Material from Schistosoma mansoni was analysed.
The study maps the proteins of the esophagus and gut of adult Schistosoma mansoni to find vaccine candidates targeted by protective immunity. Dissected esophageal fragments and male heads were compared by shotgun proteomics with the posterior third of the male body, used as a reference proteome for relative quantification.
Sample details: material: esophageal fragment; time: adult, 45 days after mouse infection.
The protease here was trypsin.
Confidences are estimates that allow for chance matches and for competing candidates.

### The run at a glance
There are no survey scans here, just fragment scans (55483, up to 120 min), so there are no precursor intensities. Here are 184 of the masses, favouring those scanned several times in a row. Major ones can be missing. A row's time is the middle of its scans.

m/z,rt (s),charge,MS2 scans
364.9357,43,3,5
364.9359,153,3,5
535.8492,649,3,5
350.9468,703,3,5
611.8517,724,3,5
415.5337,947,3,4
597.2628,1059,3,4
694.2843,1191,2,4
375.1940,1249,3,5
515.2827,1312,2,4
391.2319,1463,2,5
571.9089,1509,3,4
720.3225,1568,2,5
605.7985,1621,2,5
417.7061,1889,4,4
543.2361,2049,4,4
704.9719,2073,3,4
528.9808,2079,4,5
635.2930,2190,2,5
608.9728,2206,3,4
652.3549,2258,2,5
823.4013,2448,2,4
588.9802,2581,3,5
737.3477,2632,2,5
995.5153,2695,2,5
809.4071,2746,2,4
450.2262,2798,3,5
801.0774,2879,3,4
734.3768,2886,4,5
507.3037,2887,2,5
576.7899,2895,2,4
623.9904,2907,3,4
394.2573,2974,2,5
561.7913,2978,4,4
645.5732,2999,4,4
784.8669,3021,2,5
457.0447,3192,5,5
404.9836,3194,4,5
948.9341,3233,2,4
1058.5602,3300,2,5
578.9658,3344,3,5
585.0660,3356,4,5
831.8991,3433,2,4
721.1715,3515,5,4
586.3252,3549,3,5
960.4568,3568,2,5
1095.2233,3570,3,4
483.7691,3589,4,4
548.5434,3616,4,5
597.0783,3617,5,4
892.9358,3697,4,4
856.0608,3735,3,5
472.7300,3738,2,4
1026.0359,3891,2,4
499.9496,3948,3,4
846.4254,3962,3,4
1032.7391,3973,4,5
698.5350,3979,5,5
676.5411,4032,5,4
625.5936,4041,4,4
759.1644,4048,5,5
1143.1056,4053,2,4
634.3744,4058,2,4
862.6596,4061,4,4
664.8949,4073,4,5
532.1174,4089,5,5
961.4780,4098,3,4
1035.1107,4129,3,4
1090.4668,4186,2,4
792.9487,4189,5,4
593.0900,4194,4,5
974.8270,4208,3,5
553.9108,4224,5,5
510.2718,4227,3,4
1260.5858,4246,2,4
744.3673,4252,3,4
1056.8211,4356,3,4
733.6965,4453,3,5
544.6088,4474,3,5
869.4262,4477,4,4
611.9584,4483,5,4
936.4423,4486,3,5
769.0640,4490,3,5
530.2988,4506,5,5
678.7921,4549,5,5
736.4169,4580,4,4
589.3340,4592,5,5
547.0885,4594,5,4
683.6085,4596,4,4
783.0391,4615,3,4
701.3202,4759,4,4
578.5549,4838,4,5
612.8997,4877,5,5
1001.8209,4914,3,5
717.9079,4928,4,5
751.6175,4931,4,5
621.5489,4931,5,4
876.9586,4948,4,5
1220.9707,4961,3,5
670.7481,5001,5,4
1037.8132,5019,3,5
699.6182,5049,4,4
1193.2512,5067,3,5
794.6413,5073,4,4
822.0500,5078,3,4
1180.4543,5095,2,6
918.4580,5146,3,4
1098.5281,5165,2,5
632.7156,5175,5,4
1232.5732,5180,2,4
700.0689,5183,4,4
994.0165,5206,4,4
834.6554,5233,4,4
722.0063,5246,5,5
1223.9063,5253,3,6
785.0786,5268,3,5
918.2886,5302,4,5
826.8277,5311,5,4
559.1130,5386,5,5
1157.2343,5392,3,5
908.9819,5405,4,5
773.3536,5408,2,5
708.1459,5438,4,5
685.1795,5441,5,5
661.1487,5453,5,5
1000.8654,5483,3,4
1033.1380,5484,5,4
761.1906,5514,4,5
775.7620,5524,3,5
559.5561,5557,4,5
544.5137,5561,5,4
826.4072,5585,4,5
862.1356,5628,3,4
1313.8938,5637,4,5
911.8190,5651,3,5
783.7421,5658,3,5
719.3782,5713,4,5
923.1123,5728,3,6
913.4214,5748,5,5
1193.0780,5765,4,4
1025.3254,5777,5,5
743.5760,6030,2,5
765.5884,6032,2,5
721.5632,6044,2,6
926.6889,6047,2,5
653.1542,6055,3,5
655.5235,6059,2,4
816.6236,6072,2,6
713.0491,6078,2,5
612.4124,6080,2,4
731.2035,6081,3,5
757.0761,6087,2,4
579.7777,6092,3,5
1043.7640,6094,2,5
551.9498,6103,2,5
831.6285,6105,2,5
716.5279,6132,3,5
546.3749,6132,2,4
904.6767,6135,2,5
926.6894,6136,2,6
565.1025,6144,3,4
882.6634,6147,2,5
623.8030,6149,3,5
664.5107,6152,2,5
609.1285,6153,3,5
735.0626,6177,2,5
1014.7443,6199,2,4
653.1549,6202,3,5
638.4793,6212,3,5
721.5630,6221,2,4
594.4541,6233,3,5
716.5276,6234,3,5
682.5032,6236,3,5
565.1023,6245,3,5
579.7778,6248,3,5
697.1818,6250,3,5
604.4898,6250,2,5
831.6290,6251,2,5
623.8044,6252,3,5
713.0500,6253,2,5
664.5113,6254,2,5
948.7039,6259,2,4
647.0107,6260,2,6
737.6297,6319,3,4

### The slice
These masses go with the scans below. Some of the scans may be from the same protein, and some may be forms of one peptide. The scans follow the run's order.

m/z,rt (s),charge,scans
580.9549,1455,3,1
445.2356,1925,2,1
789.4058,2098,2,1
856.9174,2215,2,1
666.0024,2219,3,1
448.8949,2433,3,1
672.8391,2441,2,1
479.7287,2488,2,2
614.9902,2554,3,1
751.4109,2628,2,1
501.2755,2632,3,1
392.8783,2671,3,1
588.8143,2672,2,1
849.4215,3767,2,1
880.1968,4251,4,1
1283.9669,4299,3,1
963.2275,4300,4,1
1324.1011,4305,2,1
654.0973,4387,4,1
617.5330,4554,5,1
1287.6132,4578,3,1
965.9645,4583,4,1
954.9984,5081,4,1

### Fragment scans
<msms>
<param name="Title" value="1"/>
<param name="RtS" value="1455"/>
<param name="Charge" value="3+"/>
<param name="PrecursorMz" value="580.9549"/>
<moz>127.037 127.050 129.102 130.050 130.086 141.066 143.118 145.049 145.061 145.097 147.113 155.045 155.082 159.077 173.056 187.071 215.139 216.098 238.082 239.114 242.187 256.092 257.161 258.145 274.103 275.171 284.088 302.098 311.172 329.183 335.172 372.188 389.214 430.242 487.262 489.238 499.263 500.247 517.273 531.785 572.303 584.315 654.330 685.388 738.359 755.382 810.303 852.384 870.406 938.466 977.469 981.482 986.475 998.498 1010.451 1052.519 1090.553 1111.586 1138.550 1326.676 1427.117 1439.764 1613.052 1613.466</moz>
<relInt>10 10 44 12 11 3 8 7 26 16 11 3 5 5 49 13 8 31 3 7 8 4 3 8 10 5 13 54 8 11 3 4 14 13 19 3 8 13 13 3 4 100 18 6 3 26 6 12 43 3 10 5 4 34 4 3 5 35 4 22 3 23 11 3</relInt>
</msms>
Ion assignments:
302.098 b3
173.056 b2
129.102 y1-H2O
870.406 y7
1111.586 y9
998.498 y8
216.098 internal SQ
145.061 a2
755.382 y6
1439.764 y12
1326.676 y11
654.330 y5
389.214 y3
284.088 b3-H2O
517.273 y4
187.071 internal GE
500.247 y4-NH3
147.113 y1
329.183 internal LSQ
130.086 y1-NH3
274.103 a3
311.172 internal LSQ-H2O
499.263 y4-H2O
258.145 y2-NH3
242.187 internal LK
239.114 internal TH
275.171 y2
159.077 internal GE-CO
981.482 y8-NH3
986.475 b9
372.188 y3-NH3
257.161 y2-H2O
738.359 y6-NH3
155.045 b2-H2O
What it could be: {"DGELSQLKDTHQNQK": 0.99}
Source protein: Kinesin heavy chain (A0A3Q0KBF8)

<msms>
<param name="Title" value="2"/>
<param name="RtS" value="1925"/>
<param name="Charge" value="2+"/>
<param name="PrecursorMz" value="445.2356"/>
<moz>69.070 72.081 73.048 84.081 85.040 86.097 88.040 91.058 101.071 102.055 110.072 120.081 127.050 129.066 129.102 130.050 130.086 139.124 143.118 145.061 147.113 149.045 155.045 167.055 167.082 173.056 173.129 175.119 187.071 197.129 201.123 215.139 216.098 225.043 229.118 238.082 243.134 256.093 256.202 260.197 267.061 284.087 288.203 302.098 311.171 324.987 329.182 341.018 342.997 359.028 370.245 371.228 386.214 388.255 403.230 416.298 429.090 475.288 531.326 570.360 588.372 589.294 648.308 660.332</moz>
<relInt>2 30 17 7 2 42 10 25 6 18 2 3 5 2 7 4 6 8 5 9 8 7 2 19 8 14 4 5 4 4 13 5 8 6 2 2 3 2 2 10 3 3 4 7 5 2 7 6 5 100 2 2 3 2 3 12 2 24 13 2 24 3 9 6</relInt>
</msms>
Relative to scan 1, the neutral mass is about 851.39 Da lighter. Recurring here: scan 1's b2, b3 and y1. Shifted by that mass: that scan's y9 to 260.197 (y2 here), y11 to 475.288 (y4 here), y12 to 588.372 (y5 here).
Ion assignments:
86.097 Imm-L/I
475.288 y4
588.372 y5
102.055 Imm-E
173.056 b2
260.197 y2
88.040 a1
145.061 a2
147.113 y1
84.081 Imm-K-NH3
302.098 b3
129.102 y1-H2O
329.182 internal LSQ
101.071 Imm-Q
130.086 y1-NH3
311.171 internal LSQ-H2O
284.087 b3-H2O
371.228 y3-NH3
370.245 y3-H2O
388.255 y3
155.045 b2-H2O
570.360 y5-H2O
What it could be: {"DGELSQLK": 0.99}
Source protein: Kinesin heavy chain (A0A3Q0KBF8)

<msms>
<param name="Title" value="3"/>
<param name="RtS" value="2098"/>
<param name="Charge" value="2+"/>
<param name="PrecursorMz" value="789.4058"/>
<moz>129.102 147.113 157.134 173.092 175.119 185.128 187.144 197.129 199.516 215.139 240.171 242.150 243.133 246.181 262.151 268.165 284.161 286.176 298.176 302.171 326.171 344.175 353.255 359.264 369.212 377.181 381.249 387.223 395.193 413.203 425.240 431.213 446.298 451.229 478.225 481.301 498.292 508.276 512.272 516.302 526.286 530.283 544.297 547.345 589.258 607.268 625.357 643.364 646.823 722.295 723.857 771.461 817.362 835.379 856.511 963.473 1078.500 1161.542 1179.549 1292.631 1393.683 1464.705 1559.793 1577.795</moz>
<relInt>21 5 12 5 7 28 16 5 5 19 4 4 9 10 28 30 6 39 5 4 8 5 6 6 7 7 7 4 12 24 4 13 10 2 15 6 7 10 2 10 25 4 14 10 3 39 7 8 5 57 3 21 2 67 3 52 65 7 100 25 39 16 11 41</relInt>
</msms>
Ion assignments:
1179.549 y10
835.379 y7
1078.500 y9
722.295 y6
963.473 y8
1577.795 p
286.176 b3
1393.683 y12
607.268 y5
268.165 b3-H2O
185.128 b2
262.151 y2
1292.631 y11
215.139 internal TL
1464.705 y13
187.144 internal TL-CO
478.225 y4
431.213 internal TLTD
157.134 a2
175.119 y1
381.249 b4-H2O
1161.542 y10-H2O
173.092 internal AT
646.823 y11++
197.129 internal TL-H2O
387.223 internal ATLT
856.511 b8
589.258 y5-H2O
723.857 y13-H2O++
817.362 y7-H2O
What it could be: {"IATLTDKIDESESR": 0.99}
Source protein: Kinesin heavy chain (A0A3Q0KBF8)

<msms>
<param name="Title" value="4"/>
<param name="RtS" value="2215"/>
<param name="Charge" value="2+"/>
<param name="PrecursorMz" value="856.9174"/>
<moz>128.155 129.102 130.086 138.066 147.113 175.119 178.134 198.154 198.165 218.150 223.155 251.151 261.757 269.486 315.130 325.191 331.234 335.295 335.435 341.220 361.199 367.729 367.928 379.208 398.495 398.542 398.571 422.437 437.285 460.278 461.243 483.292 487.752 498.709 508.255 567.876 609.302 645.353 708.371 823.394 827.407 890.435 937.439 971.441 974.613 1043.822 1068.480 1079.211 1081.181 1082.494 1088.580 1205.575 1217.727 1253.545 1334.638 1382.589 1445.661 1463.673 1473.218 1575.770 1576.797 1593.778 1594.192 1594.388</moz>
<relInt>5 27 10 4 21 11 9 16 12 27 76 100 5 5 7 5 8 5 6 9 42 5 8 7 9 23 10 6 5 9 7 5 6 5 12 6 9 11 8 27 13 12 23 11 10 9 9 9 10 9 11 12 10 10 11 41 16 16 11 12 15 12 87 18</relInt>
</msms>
Ion assignments:
251.151 b2
223.155 a2
361.199 b3-H2O
1382.589 b12
129.102 y1-H2O
823.394 b7
218.150 y2
937.439 b8
147.113 y1
1445.661 y13-NH3
1205.575 y11
508.255 b4
890.435 y8
1575.770 y14
1334.638 y12
645.353 y6
130.086 y1-NH3
1253.545 b11
1068.480 b9
609.302 b5
460.278 y4
708.371 b6
331.234 y3
379.208 b3
315.130 internal NAE
What it could be: {"HLQETVDNMNAEIAK": 0.99}
Source protein: Kinesin heavy chain (A0A3Q0KBF8)

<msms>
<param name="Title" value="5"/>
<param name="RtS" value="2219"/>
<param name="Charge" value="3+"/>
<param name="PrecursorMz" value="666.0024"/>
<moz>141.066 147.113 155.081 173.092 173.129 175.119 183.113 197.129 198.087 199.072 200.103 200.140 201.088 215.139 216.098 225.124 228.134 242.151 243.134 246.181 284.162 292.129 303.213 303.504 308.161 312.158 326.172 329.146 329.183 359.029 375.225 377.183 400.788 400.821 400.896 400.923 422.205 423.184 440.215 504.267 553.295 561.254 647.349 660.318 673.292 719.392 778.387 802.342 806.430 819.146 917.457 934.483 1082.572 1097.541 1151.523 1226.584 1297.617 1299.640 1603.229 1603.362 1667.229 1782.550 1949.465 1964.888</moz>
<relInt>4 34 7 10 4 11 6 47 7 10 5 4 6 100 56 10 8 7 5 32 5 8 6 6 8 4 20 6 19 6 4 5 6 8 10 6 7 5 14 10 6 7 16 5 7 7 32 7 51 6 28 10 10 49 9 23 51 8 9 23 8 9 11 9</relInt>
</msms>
Ion assignments:
215.139 a2
216.098 internal TN
1297.617 y11
806.430 y7
1097.541 y9
147.113 y1
246.181 y2
917.457 y8-NH3
1226.584 y10
326.172 b3-H2O
329.183 internal ITN
440.215 b4-H2O
934.483 y8
173.092 internal AE-CO
225.124 b2-H2O
504.267 y4
292.129 internal YQ
228.134 internal NL
242.151 internal LQ
719.392 y6
198.087 internal TN-H2O
201.088 internal AE
329.146 internal QAE
553.295 b5-H2O
243.134 b2
200.103 internal QA
660.318 p-NH3+++
375.225 y3
200.140 internal NL-CO
What it could be: {"EITNLQAEYQSSKEEVK": 0.99}
Source protein: Kinesin heavy chain (A0A3Q0KBF8)

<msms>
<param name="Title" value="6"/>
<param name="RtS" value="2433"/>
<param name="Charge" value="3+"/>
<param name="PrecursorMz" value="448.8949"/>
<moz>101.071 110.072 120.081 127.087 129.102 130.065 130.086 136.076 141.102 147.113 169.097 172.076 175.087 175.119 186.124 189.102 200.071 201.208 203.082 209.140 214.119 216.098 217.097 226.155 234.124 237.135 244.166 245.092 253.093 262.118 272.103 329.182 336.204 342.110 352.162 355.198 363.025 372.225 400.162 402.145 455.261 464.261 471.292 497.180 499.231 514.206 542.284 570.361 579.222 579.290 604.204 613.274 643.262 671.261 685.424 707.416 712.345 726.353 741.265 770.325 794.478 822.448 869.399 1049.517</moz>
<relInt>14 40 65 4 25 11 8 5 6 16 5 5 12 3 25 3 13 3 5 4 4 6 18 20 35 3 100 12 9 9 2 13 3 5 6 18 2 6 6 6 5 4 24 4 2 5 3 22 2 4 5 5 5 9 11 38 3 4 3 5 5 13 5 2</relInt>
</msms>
Ion assignments:
244.166 y2
120.081 Imm-F
110.072 Imm-H
707.416 y6
234.124 a2
129.102 y1-H2O
471.292 y4
570.361 y5
226.155 y2-H2O
355.198 y3-NH3
147.113 y1
101.071 Imm-Q
822.448 y7
245.092 b2-NH3
262.118 b2
253.093 internal DH
130.086 y1-NH3
372.225 y3
400.162 internal FDH
352.162 internal DHV
514.206 internal NFDH
464.261 internal HVVQ
209.140 internal HV-CO
336.204 internal HVV
237.135 internal HV
542.284 y9++
499.231 internal FDHV
What it could be: {"NFNFDHVVQPK": 0.99}
Source protein: Kinesin heavy chain (A0A3Q0KBF8)

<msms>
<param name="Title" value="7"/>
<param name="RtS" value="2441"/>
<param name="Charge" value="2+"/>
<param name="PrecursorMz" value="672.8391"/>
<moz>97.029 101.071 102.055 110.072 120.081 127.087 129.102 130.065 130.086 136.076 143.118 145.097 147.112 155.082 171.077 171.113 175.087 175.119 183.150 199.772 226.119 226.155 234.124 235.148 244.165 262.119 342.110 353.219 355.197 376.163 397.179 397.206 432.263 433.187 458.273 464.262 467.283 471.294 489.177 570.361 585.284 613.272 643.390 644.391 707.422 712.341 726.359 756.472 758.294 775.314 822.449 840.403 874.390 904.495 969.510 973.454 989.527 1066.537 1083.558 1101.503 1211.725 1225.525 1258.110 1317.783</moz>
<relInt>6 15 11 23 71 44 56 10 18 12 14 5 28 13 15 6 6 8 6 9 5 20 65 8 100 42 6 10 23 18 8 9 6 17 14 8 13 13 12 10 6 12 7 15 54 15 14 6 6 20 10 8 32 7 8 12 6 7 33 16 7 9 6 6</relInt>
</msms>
Same neutral mass as scan 6, at another charge and at about the same time. The peaks in common include that scan's b2, y1, y2, y4, y5, y6 and y7.
Ion assignments:
244.165 y2
120.081 Imm-F
234.124 a2
129.102 y1-H2O
707.422 y6
262.119 b2
1083.558 y9
874.390 b7
147.112 y1
110.072 Imm-H
355.197 y3-NH3
226.155 y2-H2O
775.314 b6
130.086 y1-NH3
376.163 b3
1101.503 b9
101.071 Imm-Q
471.294 y4
973.454 b8
570.361 y5
822.449 y7
464.262 internal HVVQ
969.510 y8
1066.537 y9-NH3
758.294 b6-NH3
226.119 internal QP
What it could be: {"NFNFDHVVQPK": 0.99}
Source protein: Kinesin heavy chain (A0A3Q0KBF8)

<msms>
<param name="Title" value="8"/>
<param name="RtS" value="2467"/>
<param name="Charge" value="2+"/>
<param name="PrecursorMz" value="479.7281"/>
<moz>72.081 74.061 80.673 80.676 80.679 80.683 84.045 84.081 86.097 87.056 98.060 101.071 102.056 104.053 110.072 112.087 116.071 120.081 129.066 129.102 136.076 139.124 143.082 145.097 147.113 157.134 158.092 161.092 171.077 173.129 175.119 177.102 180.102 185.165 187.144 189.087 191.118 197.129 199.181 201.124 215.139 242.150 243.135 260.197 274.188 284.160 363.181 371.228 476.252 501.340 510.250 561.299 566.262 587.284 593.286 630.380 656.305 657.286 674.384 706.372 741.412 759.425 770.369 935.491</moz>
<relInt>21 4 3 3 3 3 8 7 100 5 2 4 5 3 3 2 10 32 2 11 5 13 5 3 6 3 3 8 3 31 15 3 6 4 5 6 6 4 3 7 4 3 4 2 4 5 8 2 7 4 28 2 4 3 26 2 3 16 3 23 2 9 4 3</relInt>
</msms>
Ion assignments:
86.097 Imm-L/I
120.081 Imm-F
510.250 y4
593.286 y5-CH4SO
706.372 y6-CH4SO
657.286 y5
175.119 y1
363.181 y3
161.092 a2
189.087 b2
187.144 internal TL-CO
284.160 b3-H2O
215.139 internal TL
197.129 internal TL-H2O
770.369 y6
74.061 Imm-T
158.092 y1-NH3
171.077 b2-H2O
104.053 Imm-M
112.087 Imm-R-NH3
What it could be: {"STLM[Oxidation]FGMR": 0.99}
Source protein: Kinesin heavy chain (A0A3Q0KBF8)

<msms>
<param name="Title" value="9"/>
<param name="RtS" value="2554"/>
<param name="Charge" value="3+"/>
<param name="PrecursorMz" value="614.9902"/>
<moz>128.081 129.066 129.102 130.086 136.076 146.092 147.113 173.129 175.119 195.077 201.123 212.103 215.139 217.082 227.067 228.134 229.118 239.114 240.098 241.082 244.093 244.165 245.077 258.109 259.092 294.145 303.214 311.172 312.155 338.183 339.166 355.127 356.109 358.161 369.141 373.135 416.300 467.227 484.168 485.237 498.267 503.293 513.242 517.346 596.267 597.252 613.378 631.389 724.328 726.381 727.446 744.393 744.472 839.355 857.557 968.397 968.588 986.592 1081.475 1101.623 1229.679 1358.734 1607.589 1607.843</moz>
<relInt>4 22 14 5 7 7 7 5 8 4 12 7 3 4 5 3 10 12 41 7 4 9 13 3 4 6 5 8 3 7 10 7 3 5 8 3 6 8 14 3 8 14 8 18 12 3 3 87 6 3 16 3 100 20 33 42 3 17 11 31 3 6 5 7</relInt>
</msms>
Ion assignments:
744.472 y6
631.389 y5
968.397 b8-H2O
240.098 b2-NH3
857.557 y7
1101.623 y9
839.355 b7-H2O
517.346 y4
986.592 y8
727.446 y6-NH3
129.102 y1-H2O
245.077 internal DE
201.123 internal VE-CO
596.267 b5-H2O
239.114 b2-H2O
1081.475 b9-H2O
339.166 b3-NH3
229.118 internal VE
467.227 b4-H2O
338.183 b3-H2O
147.113 y1
241.082 internal EE-H2O
355.127 internal EQD-H2O
1358.734 y11
416.300 y3
724.328 b6-H2O
227.067 internal DE-H2O
303.214 y2
130.086 y1-NH3
358.161 internal VEE
217.082 internal DE-CO
244.093 internal QD
259.092 internal EE
968.588 y8-H2O
744.393 y12++
597.252 b5-NH3
228.134 internal QV
258.109 internal EQ
1229.679 y10
613.378 y5-H2O
485.237 b4
373.135 internal EQD
215.139 internal TL
What it could be: {"QQVEEQDEIINTLRK": 0.99}
Source protein: Kinesin heavy chain (A0A3Q0KBF8)

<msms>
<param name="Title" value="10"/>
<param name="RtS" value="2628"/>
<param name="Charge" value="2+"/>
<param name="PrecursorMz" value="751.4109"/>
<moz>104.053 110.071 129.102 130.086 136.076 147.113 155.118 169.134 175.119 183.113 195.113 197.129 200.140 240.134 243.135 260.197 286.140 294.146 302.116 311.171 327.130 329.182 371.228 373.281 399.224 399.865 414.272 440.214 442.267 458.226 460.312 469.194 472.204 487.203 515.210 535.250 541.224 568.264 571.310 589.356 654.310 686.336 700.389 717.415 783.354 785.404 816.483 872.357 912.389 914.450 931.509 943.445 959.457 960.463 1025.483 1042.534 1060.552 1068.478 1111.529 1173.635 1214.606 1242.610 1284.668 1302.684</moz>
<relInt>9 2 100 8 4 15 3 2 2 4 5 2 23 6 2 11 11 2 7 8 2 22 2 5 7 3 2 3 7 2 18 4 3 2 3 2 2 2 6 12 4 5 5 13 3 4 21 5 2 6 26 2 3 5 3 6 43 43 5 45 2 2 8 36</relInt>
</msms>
Ion assignments:
129.102 y1-H2O
1173.635 y10
1060.552 y9
1302.684 y11
931.509 y8
200.140 b2
329.182 b3
816.483 y7
460.312 y4
147.113 y1
717.415 y6
589.356 y5
260.197 y2
311.171 b3-H2O
130.086 y1-NH3
1284.668 y11-H2O
442.267 b4
1042.534 y9-H2O
571.310 b5
1111.529 b10-H2O
700.389 y6-NH3
686.336 b6
373.281 y3
183.113 b2-NH3
785.404 b7
472.204 internal EDVQ
1025.483 b9-NH3
414.272 a4
371.228 internal KEL
458.226 internal QESL
487.203 internal ELED
243.135 internal EL
What it could be: {"AKELEDVQESLLK": 0.99}
Source protein: Kinesin heavy chain (A0A3Q0KBF8)

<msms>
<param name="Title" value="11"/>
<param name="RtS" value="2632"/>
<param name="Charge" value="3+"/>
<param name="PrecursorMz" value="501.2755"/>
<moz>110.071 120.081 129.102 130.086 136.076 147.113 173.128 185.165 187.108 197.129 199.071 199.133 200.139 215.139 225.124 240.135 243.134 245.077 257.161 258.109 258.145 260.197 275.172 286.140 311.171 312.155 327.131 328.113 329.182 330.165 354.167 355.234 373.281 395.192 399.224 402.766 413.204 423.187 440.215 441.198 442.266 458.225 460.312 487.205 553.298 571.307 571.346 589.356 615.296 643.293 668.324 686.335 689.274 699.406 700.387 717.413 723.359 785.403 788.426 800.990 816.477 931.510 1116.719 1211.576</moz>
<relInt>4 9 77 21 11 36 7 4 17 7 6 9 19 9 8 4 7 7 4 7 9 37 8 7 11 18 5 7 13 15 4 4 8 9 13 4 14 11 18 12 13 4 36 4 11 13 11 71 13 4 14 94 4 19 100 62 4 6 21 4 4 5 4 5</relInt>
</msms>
Same neutral mass as scan 10, at another charge and at about the same time. Recurring here: that scan's y1, y2, y3, y4, y5, y6, y7 and y8.
Ion assignments:
700.387 y6-NH3
686.335 b6
129.102 y1-H2O
589.356 y5
717.413 y6
260.197 y2
147.113 y1
460.312 y4
130.086 y1-NH3
200.139 b2
699.406 y6-H2O
312.155 b3-NH3
330.165 internal ESL
668.324 b6-H2O
329.182 b3
571.307 b5
442.266 b4
571.346 y5-H2O
311.171 b3-H2O
553.298 b5-H2O
258.145 internal KE
215.139 internal EL-CO
225.124 internal EL-H2O
373.281 y3
245.077 internal ED
243.134 internal EL
258.109 internal QE
785.403 b7
931.510 y8
458.225 internal QESL
816.477 y7
240.135 internal KE-H2O
487.205 internal ELED
What it could be: {"AKELEDVQESLLK": 0.99}
Source protein: Kinesin heavy chain (A0A3Q0KBF8)

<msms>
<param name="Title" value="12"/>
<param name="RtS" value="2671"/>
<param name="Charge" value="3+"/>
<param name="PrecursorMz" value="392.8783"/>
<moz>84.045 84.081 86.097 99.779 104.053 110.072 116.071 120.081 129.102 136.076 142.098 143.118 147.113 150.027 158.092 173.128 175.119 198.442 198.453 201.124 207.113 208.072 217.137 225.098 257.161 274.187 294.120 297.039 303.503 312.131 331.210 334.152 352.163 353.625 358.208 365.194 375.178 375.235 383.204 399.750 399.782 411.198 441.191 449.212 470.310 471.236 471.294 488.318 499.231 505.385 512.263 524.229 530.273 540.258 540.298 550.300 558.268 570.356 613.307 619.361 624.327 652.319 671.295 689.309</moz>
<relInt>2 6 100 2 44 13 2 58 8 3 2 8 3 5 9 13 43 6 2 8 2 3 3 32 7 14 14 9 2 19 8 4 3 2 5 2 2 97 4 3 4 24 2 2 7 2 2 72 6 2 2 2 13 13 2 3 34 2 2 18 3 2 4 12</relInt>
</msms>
Ion assignments:
86.097 Imm-L/I
375.235 y3
488.318 y4
120.081 Imm-F
104.053 Imm-M
175.119 y1
558.268 b5
225.098 b2
411.198 b4
312.131 b3
619.361 y5
274.187 y2
294.120 b3-H2O
110.072 Imm-H
173.128 internal TV-CO
530.273 a5
540.258 b5-H2O
689.309 b6
158.092 y1-NH3
201.124 internal TV
470.310 y4-H2O
257.161 y2-NH3
358.208 y3-NH3
671.295 b6-H2O
383.204 a4
471.236 internal HSVF
471.294 y4-NH3
What it could be: {"SHSVFMITVR": 0.99}
Source protein: Kinesin heavy chain (A0A3Q0KBF8)

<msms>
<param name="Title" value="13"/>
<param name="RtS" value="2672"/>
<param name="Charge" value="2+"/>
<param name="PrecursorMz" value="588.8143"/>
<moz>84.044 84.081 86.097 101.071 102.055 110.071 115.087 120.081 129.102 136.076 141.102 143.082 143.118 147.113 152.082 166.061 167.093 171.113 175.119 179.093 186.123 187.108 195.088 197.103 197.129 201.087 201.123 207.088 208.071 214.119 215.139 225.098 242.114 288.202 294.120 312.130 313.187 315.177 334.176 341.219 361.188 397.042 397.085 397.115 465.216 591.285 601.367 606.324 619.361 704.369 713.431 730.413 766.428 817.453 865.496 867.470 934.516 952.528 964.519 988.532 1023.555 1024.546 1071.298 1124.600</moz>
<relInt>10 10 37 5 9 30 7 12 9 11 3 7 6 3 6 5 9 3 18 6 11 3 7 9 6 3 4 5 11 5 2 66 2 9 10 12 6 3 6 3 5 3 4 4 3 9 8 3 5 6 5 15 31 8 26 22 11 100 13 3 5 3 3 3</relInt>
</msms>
The same neutral mass as scan 12, at another charge and at about the same time. Recurring here: scan 12's b2, b3, y1 and y5.
Ion assignments:
952.528 y8
225.098 b2
86.097 Imm-L/I
766.428 y6
110.071 Imm-H
865.496 y7
175.119 y1
120.081 Imm-F
312.130 b3
934.516 y8-H2O
294.120 b3-H2O
197.103 a2
197.129 internal IT-H2O
334.176 internal SVF
619.361 y5
207.088 b2-H2O
201.123 internal TV
465.216 internal SVFM
187.108 internal SV
215.139 internal IT
What it could be: {"SHSVFMITVR": 0.99}
Source protein: Kinesin heavy chain (A0A3Q0KBF8)

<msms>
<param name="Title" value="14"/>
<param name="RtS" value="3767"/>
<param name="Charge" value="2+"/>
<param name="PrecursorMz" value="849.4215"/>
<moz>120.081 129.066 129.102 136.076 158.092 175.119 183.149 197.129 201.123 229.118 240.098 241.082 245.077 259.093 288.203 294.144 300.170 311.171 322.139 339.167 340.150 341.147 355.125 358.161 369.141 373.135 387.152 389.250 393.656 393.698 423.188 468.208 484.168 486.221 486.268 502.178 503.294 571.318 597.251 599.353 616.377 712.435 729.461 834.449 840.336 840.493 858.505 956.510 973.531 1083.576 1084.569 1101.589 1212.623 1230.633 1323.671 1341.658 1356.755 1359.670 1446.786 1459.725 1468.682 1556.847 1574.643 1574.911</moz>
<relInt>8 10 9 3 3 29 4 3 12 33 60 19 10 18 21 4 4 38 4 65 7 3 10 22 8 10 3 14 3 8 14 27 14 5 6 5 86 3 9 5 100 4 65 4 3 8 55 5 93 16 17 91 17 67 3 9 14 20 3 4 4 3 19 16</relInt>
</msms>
Ion assignments:
616.377 y5
973.531 y8
1101.589 y9
503.294 y4
1230.633 y10
339.167 b3
729.461 y6
240.098 b2
858.505 y7
311.171 a3
229.118 internal VE
175.119 y1
468.208 b4
358.161 internal VEE
288.203 y2
1359.670 y11
241.082 internal EE-H2O
259.093 internal EE
1212.623 y10-H2O
1084.569 y9-NH3
1083.576 y9-H2O
389.250 y3
201.123 internal VE-CO
245.077 internal DE
373.135 internal EQD
355.125 internal EQD-H2O
597.251 b5
1341.658 y11-H2O
369.141 internal EEQ-H2O
840.493 y7-H2O
340.150 internal VEE-H2O
486.268 y4-NH3
502.178 internal EEQD
599.353 y5-NH3
486.221 internal QVEE
956.510 y8-NH3
322.139 b3-NH3
712.435 y6-NH3
840.336 b7
387.152 internal EEQ
158.092 y1-NH3
What it could be: {"[Gln->pyro-Glu]-QQVEEQDEIINTLR": 0.99}
Source protein: Kinesin heavy chain (A0A3Q0KBF8)

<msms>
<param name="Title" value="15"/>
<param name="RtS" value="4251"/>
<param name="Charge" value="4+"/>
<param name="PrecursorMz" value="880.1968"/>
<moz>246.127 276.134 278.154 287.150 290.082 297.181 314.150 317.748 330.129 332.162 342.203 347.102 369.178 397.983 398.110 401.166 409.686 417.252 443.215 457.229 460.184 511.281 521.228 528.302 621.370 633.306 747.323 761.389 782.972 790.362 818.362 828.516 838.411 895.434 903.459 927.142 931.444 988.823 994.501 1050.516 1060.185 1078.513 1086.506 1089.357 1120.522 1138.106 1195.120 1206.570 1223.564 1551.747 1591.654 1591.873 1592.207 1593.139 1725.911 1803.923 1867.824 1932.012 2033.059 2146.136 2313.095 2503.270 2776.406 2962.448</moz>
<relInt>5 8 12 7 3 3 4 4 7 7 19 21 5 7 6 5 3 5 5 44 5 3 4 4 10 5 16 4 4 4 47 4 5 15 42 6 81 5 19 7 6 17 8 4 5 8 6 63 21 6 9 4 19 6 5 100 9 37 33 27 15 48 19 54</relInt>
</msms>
Ion assignments:
1803.923 y16
2962.448 y26
2503.270 y22
457.229 b4
1932.012 y17
2033.059 y18
2146.136 y19
347.102 internal GEC[Carbamidomethyl]
342.203 b3
2776.406 y24
621.370 y5
1195.120 y21++
401.166 internal DVGE
460.184 internal GEC[Carbamidomethyl]L
290.082 internal EC[Carbamidomethyl]
What it could be: {"DLIDVGEC[Carbamidomethyl]LNDQLTKPSVGAERLDEEFTVVR": 0.90}
Source protein: Kinesin heavy chain (A0A3Q0KBF8)

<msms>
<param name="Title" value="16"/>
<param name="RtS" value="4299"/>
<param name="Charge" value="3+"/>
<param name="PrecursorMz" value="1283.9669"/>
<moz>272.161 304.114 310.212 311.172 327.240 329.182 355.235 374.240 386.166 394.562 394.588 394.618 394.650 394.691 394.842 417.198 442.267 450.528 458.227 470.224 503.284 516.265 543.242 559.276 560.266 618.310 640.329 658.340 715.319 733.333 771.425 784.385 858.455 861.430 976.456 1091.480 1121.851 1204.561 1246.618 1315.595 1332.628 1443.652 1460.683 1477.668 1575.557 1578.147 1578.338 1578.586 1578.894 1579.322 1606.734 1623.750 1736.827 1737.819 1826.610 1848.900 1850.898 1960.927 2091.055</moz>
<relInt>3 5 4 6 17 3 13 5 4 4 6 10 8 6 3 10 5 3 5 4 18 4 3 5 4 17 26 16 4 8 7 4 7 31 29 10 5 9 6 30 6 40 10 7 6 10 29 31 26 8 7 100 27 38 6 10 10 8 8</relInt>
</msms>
Ion assignments:
1623.750 y13
1443.652 y12-NH3
1737.819 y14 iso1
861.430 y7
1315.595 y11-NH3
976.456 y8
1736.827 y14
640.329 b7-H2O
503.284 y4
327.240 a4
618.310 y5
658.340 b7
355.235 b4
417.198 internal ISDT
1091.480 y9
1460.683 y12
1204.561 y10
733.333 y6
1960.927 y16-NH3
2091.055 y17
858.455 b9
1606.734 y13-NH3
771.425 b8
1332.628 y11
374.240 y3
304.114 internal SDT
442.267 b5
715.319 y6-H2O
272.161 internal AIS
What it could be: {"VAAISDTLSSTAGGVGDEQLQLLYQQLDDKDDEINK": 0.99}
Source protein: Kinesin heavy chain (A0A3Q0KBF8)

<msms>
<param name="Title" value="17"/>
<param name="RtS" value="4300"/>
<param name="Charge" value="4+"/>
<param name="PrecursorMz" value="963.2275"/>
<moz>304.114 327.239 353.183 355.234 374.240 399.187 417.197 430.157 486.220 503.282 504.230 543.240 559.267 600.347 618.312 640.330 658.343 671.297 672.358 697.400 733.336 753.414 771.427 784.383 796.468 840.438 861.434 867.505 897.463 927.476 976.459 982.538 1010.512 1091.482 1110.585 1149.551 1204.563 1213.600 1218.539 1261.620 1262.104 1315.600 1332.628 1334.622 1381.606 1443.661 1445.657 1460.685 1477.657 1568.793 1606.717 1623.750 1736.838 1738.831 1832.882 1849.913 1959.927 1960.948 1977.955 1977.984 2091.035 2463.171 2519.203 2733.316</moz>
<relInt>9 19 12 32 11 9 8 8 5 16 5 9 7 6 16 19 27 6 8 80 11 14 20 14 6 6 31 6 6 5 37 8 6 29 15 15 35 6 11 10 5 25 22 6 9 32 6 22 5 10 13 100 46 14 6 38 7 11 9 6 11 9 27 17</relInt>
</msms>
Same neutral mass as scan 16, at another charge and at about the same time. The peaks in common include scan 16's y8, y9, y10, y11, y12, y13, y14 and y17.
Ion assignments:
1623.750 y13
1736.838 y14
1849.913 y15
976.459 y8
1204.563 y10
1443.661 y12-NH3
355.234 b4
861.434 y7
1091.482 y9
658.343 b7
1315.600 y11-NH3
1460.685 y12
1332.628 y11
771.427 b8
327.239 a4
640.330 b7-H2O
2733.316 y24
618.312 y5
503.282 y4
753.414 b8-H2O
1738.831 b33++
1606.717 y13-NH3
2091.035 y17
1960.948 y16-NH3
733.336 y6
374.240 y3
304.114 internal SDT
2463.171 y20
430.157 internal GDEQ
417.197 internal ISDT
1977.984 y16
840.438 b9-H2O
1213.600 b14-H2O
1832.882 y15-NH3
927.476 b10-H2O
486.220 internal DEQL
What it could be: {"VAAISDTLSSTAGGVGDEQLQLLYQQLDDKDDEINK": 0.99}
Source protein: Kinesin heavy chain (A0A3Q0KBF8)

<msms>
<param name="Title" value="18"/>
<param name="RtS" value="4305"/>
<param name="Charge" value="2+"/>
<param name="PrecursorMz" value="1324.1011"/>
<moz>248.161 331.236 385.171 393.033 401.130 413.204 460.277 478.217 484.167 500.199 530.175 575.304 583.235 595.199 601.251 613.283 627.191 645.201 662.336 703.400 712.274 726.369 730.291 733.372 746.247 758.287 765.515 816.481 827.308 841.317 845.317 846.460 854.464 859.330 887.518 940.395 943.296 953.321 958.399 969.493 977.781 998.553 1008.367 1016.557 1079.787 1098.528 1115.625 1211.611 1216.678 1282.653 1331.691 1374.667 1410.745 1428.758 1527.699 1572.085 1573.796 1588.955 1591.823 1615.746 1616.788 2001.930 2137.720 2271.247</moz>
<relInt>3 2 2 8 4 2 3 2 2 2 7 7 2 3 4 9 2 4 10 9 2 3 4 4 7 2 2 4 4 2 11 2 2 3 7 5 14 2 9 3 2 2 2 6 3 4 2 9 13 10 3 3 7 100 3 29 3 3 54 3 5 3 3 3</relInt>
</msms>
Ion assignments:
662.336 y6
1616.788 y14
733.372 y7
248.161 y2
846.460 y8
478.217 y4
What it could be: {"GGESVSQAEWFTETQ[Deamidated]YLAAIDDTK": 0.50, "GGESVSQ[Deamidated]AEWFTETQYLAAIDDTK": 0.15, "GGESVSQAEWFTETQYLAAIDDTK selected as M+1": 0.05, "another sequence or form": 0.30}
Source protein: Kinesin heavy chain (A0A3Q0KBF8), if the peptide is right

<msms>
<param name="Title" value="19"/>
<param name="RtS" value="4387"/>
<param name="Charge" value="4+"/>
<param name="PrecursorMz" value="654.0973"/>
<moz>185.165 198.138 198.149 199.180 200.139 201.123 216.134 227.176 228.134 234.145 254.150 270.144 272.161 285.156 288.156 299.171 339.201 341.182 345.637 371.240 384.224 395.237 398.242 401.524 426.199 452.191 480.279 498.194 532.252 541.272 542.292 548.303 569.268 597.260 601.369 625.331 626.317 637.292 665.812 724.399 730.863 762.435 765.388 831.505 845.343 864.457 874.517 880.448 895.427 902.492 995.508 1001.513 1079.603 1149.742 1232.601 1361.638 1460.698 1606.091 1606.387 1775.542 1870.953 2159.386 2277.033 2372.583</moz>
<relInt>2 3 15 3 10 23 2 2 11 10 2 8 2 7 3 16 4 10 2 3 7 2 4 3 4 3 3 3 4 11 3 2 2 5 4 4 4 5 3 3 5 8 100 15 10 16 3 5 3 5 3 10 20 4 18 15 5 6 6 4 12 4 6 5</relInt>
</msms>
Ion assignments:
765.388 y6
201.123 b2
1232.601 y11
299.171 internal INA
864.457 y7
1361.638 y12
228.134 internal IN
1001.513 y8
234.145 y2
200.139 internal IN-CO
341.182 b4-H2O
270.144 b3-H2O
384.224 internal LGNV
285.156 internal LGN
730.863 y13++
1460.698 y13
532.252 internal PYRD
398.242 internal VINA
625.331 b7-H2O
626.317 b7-NH3
288.156 b3
724.399 b8-H2O
272.161 internal LSA
216.134 y2-H2O
254.150 internal LSA-H2O
What it could be: {"SLSALGNVINALVEGSSHVPYRDSK": 0.90}
Source protein: Kinesin heavy chain (A0A3Q0KBF8)

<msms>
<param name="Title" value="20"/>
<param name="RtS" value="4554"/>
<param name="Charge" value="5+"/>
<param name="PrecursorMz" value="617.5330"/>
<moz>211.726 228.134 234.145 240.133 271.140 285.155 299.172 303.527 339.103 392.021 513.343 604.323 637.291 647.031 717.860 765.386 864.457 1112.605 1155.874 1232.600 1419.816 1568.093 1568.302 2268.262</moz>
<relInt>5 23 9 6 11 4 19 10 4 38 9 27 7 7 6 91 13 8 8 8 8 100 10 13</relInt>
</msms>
Ion assignments:
765.386 y6
228.134 b2
299.172 internal INA
864.457 y7
271.140 internal GNV
234.145 y2
1112.605 b11
1232.600 y11
285.155 internal LGN
What it could be: {"NINKSLSALGNVINALVEGSSHVPYRDSK selected as M+1": 0.60, "another sequence or form": 0.40}
Source protein: Kinesin heavy chain (A0A3Q0KBF8), if the peptide is right

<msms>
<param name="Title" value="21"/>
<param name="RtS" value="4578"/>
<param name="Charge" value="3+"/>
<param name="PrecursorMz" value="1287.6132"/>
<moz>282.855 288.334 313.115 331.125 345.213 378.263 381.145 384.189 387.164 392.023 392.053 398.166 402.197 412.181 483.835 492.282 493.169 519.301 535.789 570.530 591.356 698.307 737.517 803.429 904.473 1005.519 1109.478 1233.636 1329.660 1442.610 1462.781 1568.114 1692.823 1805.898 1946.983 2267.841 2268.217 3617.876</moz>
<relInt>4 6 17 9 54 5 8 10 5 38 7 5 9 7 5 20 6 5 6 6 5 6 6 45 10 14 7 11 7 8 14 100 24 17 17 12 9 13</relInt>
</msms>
Ion assignments:
345.213 y3
803.429 y7
1692.823 y15
492.282 y4
313.115 b4-H2O
1805.898 y16
1462.781 y13
1005.519 y9
1233.636 y11
904.473 y8
402.197 internal SVSQ
331.125 b4
412.181 b5-H2O
698.307 b8-H2O
387.164 internal AEW
591.356 y5
What it could be: {"GGESVSQAEWFTETQYLAAIDDTKDITTPDVFPTK": 0.90}
Source protein: Kinesin heavy chain (A0A3Q0KBF8)

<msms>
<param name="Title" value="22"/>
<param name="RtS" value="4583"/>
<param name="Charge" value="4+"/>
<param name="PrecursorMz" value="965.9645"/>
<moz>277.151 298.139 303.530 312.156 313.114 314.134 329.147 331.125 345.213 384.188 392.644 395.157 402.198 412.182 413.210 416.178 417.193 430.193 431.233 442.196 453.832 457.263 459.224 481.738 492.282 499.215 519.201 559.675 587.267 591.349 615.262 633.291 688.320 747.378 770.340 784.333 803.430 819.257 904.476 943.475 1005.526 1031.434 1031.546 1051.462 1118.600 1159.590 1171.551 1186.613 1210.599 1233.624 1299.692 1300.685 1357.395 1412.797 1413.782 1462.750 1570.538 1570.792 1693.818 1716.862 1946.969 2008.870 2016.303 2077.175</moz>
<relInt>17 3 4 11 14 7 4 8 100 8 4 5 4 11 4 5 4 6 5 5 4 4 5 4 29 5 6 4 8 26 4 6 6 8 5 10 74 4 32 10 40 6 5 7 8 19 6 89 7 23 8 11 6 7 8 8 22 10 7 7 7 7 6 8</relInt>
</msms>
Same neutral mass as scan 21, in a different charge state and at about the same time. Shared peaks include that scan's b4, y3, y4, y5, y7, y8, y9 and y11.
Ion assignments:
345.213 y3
803.430 y7
1005.526 y9
904.476 y8
492.282 y4
591.349 y5
1233.624 y11
313.114 b4-H2O
312.156 internal PDV
412.182 b5-H2O
331.125 b4
1118.600 y10
314.134 internal TPD
1031.434 b10
430.193 b5
459.224 internal PDVF
416.178 internal SQAE
499.215 b6-H2O
402.198 a5
329.147 internal QAE
What it could be: {"GGESVSQAEWFTETQYLAAIDDTKDITTPDVFPTK": 0.90}
Source protein: Kinesin heavy chain (A0A3Q0KBF8)

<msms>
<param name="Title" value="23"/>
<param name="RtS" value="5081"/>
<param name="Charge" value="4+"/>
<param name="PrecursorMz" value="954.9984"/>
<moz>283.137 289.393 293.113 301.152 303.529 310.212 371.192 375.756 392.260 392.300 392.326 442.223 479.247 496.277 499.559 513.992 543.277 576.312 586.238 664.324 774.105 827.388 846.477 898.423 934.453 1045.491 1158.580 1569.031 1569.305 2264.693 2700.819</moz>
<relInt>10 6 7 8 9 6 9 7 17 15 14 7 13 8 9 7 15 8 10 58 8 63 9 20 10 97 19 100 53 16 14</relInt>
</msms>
Ion assignments:
1045.491 y10
827.388 y8
664.324 y7
898.423 y9
1158.580 y11
543.277 b5
479.247 y5
283.137 b3-H2O
934.453 b8
371.192 internal QLE
496.277 internal PIVAD
301.152 b3
293.113 internal YE
310.212 internal PIV
What it could be: {"ATQLEVYEIVAKPIVADVLNGYNGTIFAYGQTSSGK": 0.90}
Source protein: Kinesin heavy chain (A0A3Q0KBF8)

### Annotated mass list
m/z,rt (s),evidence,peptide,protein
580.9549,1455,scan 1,DGELSQLKDTHQNQK,Kinesin heavy chain (A0A3Q0KBF8)
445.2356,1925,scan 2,DGELSQLK,Kinesin heavy chain (A0A3Q0KBF8)
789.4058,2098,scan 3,IATLTDKIDESESR,Kinesin heavy chain (A0A3Q0KBF8)
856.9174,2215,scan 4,HLQETVDNMNAEIAK,Kinesin heavy chain (A0A3Q0KBF8)
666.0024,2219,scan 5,EITNLQAEYQSSKEEVK,Kinesin heavy chain (A0A3Q0KBF8)
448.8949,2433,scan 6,NFNFDHVVQPK,Kinesin heavy chain (A0A3Q0KBF8)
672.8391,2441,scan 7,NFNFDHVVQPK,Kinesin heavy chain (A0A3Q0KBF8)
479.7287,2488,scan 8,STLM[Oxidation]FGMR,Kinesin heavy chain (A0A3Q0KBF8)
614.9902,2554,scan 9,QQVEEQDEIINTLRK,Kinesin heavy chain (A0A3Q0KBF8)
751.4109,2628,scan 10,AKELEDVQESLLK,Kinesin heavy chain (A0A3Q0KBF8)
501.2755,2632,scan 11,AKELEDVQESLLK,Kinesin heavy chain (A0A3Q0KBF8)
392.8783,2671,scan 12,SHSVFMITVR,Kinesin heavy chain (A0A3Q0KBF8)
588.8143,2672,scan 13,SHSVFMITVR,Kinesin heavy chain (A0A3Q0KBF8)
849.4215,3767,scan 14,[Gln->pyro-Glu]-QQVEEQDEIINTLR,Kinesin heavy chain (A0A3Q0KBF8)
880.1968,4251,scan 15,DLIDVGEC[Carbamidomethyl]LNDQLTKPSVGAERLDEEFTVVR,Kinesin heavy chain (A0A3Q0KBF8)
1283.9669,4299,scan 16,VAAISDTLSSTAGGVGDEQLQLLYQQLDDKDDEINK,Kinesin heavy chain (A0A3Q0KBF8)
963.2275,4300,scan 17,VAAISDTLSSTAGGVGDEQLQLLYQQLDDKDDEINK,Kinesin heavy chain (A0A3Q0KBF8)
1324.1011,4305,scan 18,GGESVSQAEWFTETQ[Deamidated]YLAAIDDTK (uncertain),"Kinesin heavy chain (A0A3Q0KBF8), if the peptide is right"
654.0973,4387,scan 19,SLSALGNVINALVEGSSHVPYRDSK,Kinesin heavy chain (A0A3Q0KBF8)
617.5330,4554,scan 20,NINKSLSALGNVINALVEGSSHVPYRDSK selected as M+1 (uncertain),"Kinesin heavy chain (A0A3Q0KBF8), if the peptide is right"
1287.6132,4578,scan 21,GGESVSQAEWFTETQYLAAIDDTKDITTPDVFPTK,Kinesin heavy chain (A0A3Q0KBF8)
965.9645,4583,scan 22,GGESVSQAEWFTETQYLAAIDDTKDITTPDVFPTK,Kinesin heavy chain (A0A3Q0KBF8)
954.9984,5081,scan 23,ATQLEVYEIVAKPIVADVLNGYNGTIFAYGQTSSGK,Kinesin heavy chain (A0A3Q0KBF8)

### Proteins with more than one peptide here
- Scans 1, 2, 3, 4, 5, 6, 7, 8, 9, 10, 11, 12, 13, 14, 15, 16, 17, 19, 21, 22 and 23: 16 peptides of Kinesin heavy chain (A0A3Q0KBF8). These scans cover residues 43-89, 202-211, 255-279, 312-319, 368-402, 434-469, 479-493, 501-517, 541-553, 562-576, 589-619, 671-684 and 687-701 of its 1040 residues. Scans 18 and 20 may belong here too.